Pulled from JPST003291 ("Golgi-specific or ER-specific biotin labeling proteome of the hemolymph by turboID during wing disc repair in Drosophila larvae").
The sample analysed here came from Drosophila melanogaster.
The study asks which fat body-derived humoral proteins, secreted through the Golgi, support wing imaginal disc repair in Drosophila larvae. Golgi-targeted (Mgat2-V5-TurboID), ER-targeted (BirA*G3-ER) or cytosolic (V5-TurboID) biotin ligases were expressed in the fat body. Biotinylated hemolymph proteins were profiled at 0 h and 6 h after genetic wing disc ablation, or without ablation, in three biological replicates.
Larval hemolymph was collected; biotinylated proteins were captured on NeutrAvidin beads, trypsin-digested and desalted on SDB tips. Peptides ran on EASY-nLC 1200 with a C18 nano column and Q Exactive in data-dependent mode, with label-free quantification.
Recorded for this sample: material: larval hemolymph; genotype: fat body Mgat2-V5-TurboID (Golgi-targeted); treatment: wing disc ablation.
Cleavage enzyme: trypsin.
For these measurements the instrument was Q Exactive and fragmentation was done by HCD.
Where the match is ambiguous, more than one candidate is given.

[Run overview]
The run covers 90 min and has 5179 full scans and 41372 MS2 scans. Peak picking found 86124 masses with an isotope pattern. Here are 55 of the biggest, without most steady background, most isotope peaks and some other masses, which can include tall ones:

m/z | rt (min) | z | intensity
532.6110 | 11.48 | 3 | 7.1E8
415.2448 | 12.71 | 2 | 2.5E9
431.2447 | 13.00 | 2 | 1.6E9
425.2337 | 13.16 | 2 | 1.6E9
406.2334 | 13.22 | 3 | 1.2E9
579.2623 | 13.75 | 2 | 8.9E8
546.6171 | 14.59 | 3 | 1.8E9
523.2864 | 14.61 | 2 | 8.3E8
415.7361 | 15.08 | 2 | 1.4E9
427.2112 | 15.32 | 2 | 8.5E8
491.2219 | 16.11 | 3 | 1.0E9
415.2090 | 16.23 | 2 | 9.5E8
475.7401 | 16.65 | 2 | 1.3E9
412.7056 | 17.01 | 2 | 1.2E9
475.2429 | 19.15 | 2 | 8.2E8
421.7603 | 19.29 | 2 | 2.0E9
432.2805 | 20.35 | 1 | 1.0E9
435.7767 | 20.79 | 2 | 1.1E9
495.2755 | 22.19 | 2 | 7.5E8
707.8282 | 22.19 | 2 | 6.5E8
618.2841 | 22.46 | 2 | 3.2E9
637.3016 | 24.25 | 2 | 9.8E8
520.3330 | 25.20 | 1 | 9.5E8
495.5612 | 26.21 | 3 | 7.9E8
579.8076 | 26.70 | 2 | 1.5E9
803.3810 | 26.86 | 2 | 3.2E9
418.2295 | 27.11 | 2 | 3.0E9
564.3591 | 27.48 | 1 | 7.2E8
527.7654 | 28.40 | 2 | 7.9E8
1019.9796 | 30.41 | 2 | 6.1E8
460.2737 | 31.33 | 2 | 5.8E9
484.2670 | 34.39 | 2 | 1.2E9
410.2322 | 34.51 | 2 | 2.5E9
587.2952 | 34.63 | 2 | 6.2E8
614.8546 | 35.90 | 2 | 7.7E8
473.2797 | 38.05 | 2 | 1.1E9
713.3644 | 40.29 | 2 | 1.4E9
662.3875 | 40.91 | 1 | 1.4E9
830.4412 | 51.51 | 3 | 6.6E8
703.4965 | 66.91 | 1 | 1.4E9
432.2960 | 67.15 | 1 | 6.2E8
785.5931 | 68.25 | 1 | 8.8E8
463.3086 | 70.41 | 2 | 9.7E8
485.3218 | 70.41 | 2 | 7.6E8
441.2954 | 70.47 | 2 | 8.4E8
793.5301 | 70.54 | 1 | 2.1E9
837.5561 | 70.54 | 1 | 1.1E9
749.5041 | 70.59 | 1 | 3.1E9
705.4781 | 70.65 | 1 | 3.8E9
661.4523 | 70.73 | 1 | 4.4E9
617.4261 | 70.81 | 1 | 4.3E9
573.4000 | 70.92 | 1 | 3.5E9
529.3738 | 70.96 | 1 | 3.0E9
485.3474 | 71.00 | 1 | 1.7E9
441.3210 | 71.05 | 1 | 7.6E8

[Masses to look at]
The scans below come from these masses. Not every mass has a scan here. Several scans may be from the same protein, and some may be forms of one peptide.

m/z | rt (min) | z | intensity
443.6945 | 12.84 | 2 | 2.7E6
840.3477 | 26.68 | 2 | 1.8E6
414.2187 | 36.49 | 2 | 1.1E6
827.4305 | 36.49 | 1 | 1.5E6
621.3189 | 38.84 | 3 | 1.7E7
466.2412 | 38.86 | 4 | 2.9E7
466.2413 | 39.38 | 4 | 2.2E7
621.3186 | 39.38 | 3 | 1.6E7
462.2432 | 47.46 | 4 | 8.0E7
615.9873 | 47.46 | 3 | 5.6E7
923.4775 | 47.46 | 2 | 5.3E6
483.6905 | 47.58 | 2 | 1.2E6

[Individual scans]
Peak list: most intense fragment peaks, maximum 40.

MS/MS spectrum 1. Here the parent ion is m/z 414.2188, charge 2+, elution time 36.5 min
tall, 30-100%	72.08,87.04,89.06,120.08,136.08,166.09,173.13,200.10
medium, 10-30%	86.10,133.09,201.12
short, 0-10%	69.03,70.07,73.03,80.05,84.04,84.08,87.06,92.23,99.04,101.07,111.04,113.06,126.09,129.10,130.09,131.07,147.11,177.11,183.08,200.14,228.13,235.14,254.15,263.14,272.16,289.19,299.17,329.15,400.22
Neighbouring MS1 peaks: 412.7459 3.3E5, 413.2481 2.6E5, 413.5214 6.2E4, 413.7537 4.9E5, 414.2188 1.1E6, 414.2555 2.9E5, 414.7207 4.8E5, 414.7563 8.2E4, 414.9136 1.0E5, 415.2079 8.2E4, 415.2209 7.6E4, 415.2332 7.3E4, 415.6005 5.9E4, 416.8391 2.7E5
Top candidate: SIAQVYF [good, 95%]
Fragment ions:
72.08	immonium V
84.04	immonium Q-NH3
86.10	immonium L/I
101.07	immonium Q
120.08	immonium F
136.08	immonium Y
166.09	y_1
173.13	a_2
200.10	internal AQ
200.14	internal QV-CO
201.12	b_2
228.13	internal QV
235.14	internal VY-CO
254.15	b_3-H2O
263.14	internal VY
272.16	b_3
299.17	internal AQV
329.15	y_2
400.22	b_4

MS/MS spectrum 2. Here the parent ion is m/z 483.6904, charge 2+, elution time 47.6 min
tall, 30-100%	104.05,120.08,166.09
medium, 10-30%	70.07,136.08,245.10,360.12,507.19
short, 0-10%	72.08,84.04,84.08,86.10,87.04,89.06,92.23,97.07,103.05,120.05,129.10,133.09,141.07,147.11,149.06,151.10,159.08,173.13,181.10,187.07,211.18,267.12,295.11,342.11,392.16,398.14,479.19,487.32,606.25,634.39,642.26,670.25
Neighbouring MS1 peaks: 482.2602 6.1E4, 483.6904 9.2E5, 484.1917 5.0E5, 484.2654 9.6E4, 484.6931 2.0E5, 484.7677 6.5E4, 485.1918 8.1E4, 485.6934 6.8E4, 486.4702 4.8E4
Top candidate: DPM(+15.99)FYMF [good, 95%]
Fragment ions:
70.07	immonium P
104.05	immonium M
120.08	immonium F
136.08	immonium Y
166.09	y_1
245.10	internal PM(+15.99)
267.12	internal M(+15.99)F-CO
295.11	internal M(+15.99)F
342.11	b_3-H2O
360.12	b_3
392.16	internal PM(+15.99)F
479.19	a_4
507.19	b_4
606.25	b_5-CH4SO
642.26	a_5
670.25	b_5

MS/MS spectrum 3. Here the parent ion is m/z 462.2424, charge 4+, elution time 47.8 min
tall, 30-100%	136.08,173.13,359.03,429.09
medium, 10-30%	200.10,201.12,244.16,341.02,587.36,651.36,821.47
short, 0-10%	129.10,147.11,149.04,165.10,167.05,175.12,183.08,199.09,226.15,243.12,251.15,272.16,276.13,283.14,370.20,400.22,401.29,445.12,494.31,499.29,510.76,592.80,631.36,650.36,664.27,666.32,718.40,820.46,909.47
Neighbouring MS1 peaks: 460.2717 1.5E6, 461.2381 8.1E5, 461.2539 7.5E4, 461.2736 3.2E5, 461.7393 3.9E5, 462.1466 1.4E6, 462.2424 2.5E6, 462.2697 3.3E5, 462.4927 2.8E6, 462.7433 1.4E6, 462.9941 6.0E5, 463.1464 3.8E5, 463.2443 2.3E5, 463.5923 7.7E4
Relative to scan 1, the neutral mass is about 1018.52 Da heavier. The peaks in common include scan 1's b_2, b_3 and b_4.
Top candidate: SIAQVYFQFMHHLPK [firm, 99%]
Fragment ions:
129.10	y_1-H2O
136.08	immonium Y
147.11	y_1
173.13	a_2
201.12	b_2
226.15	y_2-H2O
244.16	y_2
272.16	b_3
400.22	b_4
494.31	y_4
499.29	b_5
510.76	y_8-NH3++
592.80	y_9++
631.36	y_5
909.47	y_7

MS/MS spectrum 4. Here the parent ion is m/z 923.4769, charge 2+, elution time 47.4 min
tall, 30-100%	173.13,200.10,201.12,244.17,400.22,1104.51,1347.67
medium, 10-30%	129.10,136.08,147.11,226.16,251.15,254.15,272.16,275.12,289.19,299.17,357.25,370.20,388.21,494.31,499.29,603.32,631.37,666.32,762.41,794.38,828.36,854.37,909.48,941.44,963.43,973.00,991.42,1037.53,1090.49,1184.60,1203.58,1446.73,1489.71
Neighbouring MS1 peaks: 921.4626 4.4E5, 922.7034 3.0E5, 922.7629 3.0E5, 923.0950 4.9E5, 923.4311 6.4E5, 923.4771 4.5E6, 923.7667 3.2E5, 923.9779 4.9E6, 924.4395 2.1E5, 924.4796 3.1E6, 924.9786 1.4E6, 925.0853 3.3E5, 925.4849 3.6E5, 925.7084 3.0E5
The same neutral mass as scan 3, in a different charge state and at about the same time. Shared peaks include scan 3's b_3, b_4, b_5, y_1, y_2, y_4, y_5 and y_7.
Top candidate: SIAQVYFQFMHHLPK [firm, 99%]
Fragment ions:
129.10	y_1-H2O
136.08	immonium Y
147.11	y_1
173.13	a_2
200.10	internal AQ
201.12	b_2
226.16	y_2-H2O
244.17	y_2
251.15	internal HL
254.15	b_3-H2O
272.16	b_3
275.12	internal HH
299.17	internal AQV
357.25	y_3
388.21	internal HHL
400.22	b_4
494.31	y_4
499.29	b_5
631.37	y_5
762.41	y_6
909.48	y_7
1037.53	y_8
1184.60	y_9
1347.67	y_10
1446.73	y_11
1489.71	b_12

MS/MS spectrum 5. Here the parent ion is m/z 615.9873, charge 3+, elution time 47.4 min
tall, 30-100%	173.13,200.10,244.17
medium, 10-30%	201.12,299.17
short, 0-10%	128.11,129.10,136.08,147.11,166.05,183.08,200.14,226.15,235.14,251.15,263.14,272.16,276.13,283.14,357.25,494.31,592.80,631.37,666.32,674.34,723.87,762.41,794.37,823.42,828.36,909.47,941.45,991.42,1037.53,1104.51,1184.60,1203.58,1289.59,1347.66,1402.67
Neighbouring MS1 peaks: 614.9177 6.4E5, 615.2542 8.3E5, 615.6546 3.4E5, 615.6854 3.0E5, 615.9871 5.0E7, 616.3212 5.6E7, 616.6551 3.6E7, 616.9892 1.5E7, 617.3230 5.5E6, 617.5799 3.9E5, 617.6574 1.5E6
The same neutral mass as scan 3, in a different charge state and at about the same time. The peaks in common include scan 3's b_2, b_3, y_1, y_2, y_4, y_5, y_7 and y_9++.
Top candidate: SIAQVYFQFMHHLPK [firm, 99%]
Fragment ions:
129.10	y_1-H2O
136.08	immonium Y
147.11	y_1
173.13	a_2
200.10	internal AQ
201.12	b_2
226.15	y_2-H2O
235.14	internal VY-CO
244.17	y_2
251.15	internal HL
263.14	internal VY
272.16	b_3
276.13	internal FQ
299.17	internal AQV
357.25	y_3
494.31	y_4
592.80	y_9++
631.37	y_5
674.34	y_10++
723.87	y_11++
762.41	y_6
823.42	y_13++
909.47	y_7
1037.53	y_8
1184.60	y_9
1347.66	y_10

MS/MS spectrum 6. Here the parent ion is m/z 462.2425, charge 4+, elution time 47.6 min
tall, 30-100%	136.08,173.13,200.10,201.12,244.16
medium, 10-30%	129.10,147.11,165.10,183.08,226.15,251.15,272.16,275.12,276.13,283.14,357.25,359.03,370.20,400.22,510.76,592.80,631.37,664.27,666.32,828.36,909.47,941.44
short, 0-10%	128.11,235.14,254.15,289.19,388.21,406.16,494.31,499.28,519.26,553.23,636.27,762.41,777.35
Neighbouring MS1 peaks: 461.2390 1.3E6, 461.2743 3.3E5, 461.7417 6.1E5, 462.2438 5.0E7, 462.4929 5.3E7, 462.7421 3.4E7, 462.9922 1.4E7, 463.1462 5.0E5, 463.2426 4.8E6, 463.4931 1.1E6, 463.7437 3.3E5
Same precursor as scan 3 and at about the same time. Recurring here: scan 3's b_4, b_5, y_1, y_2, y_4, y_5, y_7 and y_9++.
Top candidate: SIAQVYFQFMHHLPK [firm, 99%]
Fragment ions:
129.10	y_1-H2O
136.08	immonium Y
147.11	y_1
173.13	a_2
200.10	internal AQ
201.12	b_2
226.15	y_2-H2O
244.16	y_2
251.15	internal HL
254.15	b_3-H2O
272.16	b_3
275.12	internal HH
276.13	internal FQ
357.25	y_3
388.21	internal HHL
400.22	b_4
406.16	internal MHH
494.31	y_4
499.28	b_5
510.76	y_8-NH3++
553.23	internal FMHH
592.80	y_9++
631.37	y_5
762.41	y_6
909.47	y_7

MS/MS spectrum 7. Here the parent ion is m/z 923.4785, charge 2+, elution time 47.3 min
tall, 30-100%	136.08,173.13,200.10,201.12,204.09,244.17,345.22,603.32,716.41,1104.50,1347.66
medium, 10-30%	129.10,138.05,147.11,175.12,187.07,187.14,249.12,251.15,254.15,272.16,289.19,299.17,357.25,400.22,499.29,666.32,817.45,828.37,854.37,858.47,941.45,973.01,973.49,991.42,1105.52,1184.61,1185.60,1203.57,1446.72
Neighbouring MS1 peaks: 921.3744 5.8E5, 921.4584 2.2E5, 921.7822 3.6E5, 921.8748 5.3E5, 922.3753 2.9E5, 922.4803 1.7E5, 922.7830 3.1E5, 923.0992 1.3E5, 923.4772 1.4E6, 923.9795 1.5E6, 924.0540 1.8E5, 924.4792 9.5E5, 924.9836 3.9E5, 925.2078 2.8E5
Same neutral mass as scan 6, at another charge and at about the same time. Shared peaks include that scan's b_2, b_3, b_4, b_5, y_1, y_2 and y_3.
Top candidate: SIAQVYFQFMHHLPK [firm, 99%]
Fragment ions:
129.10	y_1-H2O
136.08	immonium Y
147.11	y_1
173.13	a_2
201.12	b_2
244.17	y_2
254.15	b_3-H2O
272.16	b_3
299.17	internal AQV
357.25	y_3
400.22	b_4
499.29	b_5
1184.61	y_9
1347.66	y_10
1446.72	y_11

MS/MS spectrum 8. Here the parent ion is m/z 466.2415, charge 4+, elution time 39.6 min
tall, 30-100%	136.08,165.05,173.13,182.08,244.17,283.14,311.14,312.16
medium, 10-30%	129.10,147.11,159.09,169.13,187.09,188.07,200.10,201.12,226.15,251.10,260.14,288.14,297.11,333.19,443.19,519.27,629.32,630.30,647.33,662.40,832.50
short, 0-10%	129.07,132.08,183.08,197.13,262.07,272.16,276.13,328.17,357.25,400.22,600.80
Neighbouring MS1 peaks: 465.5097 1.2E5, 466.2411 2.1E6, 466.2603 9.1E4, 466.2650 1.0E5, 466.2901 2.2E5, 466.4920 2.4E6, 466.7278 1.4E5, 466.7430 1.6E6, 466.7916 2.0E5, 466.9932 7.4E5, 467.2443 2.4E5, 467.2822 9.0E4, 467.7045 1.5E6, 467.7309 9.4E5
Relative to scan 7, the neutral mass is about 15.99 Da heavier. Recurring here: that scan's b_2, b_3, b_4, y_1, y_2 and y_3.
Top candidate: SIAQVYFQFM(+15.99)HHLPK [firm, 99%]
Fragment ions:
129.10	y_1-H2O
136.08	immonium Y
147.11	y_1
173.13	a_2
201.12	b_2
226.15	y_2-H2O
244.17	y_2
260.14	y_6+++
272.16	b_3
357.25	y_3
400.22	b_4
600.80	y_9++

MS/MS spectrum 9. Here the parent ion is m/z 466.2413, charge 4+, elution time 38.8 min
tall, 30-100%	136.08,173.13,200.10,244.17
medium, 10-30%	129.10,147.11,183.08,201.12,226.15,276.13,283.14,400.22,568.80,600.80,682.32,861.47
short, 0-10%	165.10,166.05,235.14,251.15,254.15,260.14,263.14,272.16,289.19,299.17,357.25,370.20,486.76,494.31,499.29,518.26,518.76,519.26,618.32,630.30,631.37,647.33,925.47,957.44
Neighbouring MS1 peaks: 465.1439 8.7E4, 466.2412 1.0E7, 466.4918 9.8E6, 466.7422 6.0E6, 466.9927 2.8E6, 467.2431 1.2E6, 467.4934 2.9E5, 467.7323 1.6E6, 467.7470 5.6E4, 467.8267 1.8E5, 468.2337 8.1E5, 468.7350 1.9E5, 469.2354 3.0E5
Same precursor as scan 8. Recurring here: scan 8's b_2, b_3, b_4, y_1, y_2, y_3, y_6+++ and y_9++.
Top candidate: SIAQVYFQFM(+15.99)HHLPK [firm, 99%]
Fragment ions:
129.10	y_1-H2O
136.08	immonium Y
147.11	y_1
173.13	a_2
200.10	internal AQ
201.12	b_2
226.15	y_2-H2O
235.14	internal VY-CO
244.17	y_2
251.15	internal HL
254.15	b_3-H2O
260.14	y_6+++
263.14	internal VY
272.16	b_3
276.13	internal FQ
299.17	internal AQV
357.25	y_3
400.22	b_4
494.31	y_4
499.29	b_5
518.76	y_8-NH3++
519.26	y_8-NH3++ isotope
568.80	y_9-CH4SO++
600.80	y_9++
631.37	y_5
861.47	y_7-CH4SO
925.47	y_7

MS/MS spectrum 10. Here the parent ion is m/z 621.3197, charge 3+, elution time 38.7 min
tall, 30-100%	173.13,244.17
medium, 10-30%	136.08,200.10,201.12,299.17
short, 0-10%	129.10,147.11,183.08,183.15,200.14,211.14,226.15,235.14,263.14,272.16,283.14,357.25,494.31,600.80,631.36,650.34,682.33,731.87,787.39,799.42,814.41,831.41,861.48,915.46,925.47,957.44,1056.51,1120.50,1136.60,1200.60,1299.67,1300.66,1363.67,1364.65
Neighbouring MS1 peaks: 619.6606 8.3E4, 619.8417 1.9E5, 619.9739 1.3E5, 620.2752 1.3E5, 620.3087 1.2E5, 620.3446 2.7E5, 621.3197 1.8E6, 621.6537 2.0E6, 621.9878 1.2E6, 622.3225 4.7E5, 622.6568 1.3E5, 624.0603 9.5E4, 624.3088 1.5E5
Same neutral mass as scan 8, at another charge. Recurring here: that scan's b_2, b_3, y_1, y_2, y_3 and y_9++.
Top candidate: SIAQVYFQFM(+15.99)HHLPK [firm, 99%]
Fragment ions:
129.10	y_1-H2O
136.08	immonium Y
147.11	y_1
173.13	a_2
183.15	internal LP-CO
200.10	internal AQ
201.12	b_2
211.14	internal LP
226.15	y_2-H2O
235.14	internal VY-CO
244.17	y_2
263.14	internal VY
272.16	b_3
299.17	internal AQV
357.25	y_3
494.31	y_4
600.80	y_9++
631.36	y_5
650.34	y_10-CH4SO++
682.33	y_10++
731.87	y_11++
787.39	y_12-NH3++
799.42	y_13-CH4SO++
831.41	y_13++
861.48	y_7-CH4SO
925.47	y_7
1136.60	y_9-CH4SO
1200.60	y_9
1363.67	y_10

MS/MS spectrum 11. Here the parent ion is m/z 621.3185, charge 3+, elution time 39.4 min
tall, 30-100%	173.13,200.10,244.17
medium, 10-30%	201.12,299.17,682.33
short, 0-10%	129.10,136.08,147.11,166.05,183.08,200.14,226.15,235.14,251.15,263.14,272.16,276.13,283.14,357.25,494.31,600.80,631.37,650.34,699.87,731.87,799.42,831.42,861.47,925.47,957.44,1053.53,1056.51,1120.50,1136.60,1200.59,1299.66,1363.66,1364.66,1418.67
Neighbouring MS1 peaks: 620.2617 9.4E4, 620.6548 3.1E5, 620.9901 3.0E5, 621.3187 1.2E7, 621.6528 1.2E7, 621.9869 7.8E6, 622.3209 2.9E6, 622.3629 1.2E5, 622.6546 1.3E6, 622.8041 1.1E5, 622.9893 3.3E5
Same neutral mass as scan 9, at another charge. Recurring here: scan 9's b_3, y_1, y_2, y_3, y_4, y_5, y_7 and y_9++.
Top candidate: SIAQVYFQFM(+15.99)HHLPK [firm, 99%]
Fragment ions:
129.10	y_1-H2O
136.08	immonium Y
147.11	y_1
173.13	a_2
200.10	internal AQ
201.12	b_2
226.15	y_2-H2O
235.14	internal VY-CO
244.17	y_2
251.15	internal HL
263.14	internal VY
272.16	b_3
276.13	internal FQ
299.17	internal AQV
357.25	y_3
494.31	y_4
600.80	y_9++
631.37	y_5
650.34	y_10-CH4SO++
682.33	y_10++
699.87	y_11-CH4SO++
731.87	y_11++
799.42	y_13-CH4SO++
831.42	y_13++
861.47	y_7-CH4SO
925.47	y_7
1053.53	y_8
1136.60	y_9-CH4SO
1200.59	y_9
1299.66	y_10-CH4SO
1363.66	y_10
1364.66	y_10 isotope

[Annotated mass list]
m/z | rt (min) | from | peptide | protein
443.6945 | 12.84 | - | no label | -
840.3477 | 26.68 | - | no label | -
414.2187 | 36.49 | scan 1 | SIAQVYF | Lsp1alpha (or a close relative)
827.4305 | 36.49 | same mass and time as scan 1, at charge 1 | SIAQVYF | Lsp1alpha (or a close relative)
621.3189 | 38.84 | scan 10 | SIAQVYFQFM(+15.99)HHLPK | Lsp1alpha
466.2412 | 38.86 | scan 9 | SIAQVYFQFM(+15.99)HHLPK | Lsp1alpha
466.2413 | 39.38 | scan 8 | SIAQVYFQFM(+15.99)HHLPK | Lsp1alpha
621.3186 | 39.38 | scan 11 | SIAQVYFQFM(+15.99)HHLPK | Lsp1alpha
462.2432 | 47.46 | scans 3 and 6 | SIAQVYFQFMHHLPK | Lsp1alpha
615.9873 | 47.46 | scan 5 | SIAQVYFQFMHHLPK | Lsp1alpha
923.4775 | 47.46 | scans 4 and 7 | SIAQVYFQFMHHLPK | Lsp1alpha
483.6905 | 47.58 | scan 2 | DPM(+15.99)FYMF | Lsp1alpha

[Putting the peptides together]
- Scans 1, 2, 3, 4, 5, 6, 7, 8, 9, 10 and 11: 3 peptides of Larval serum protein 1 alpha chain (Lsp1alpha, P11995). These scans cover residues 509-515 and 518-532 of its 816 residues. 1 of the peptides could also come from a close relative.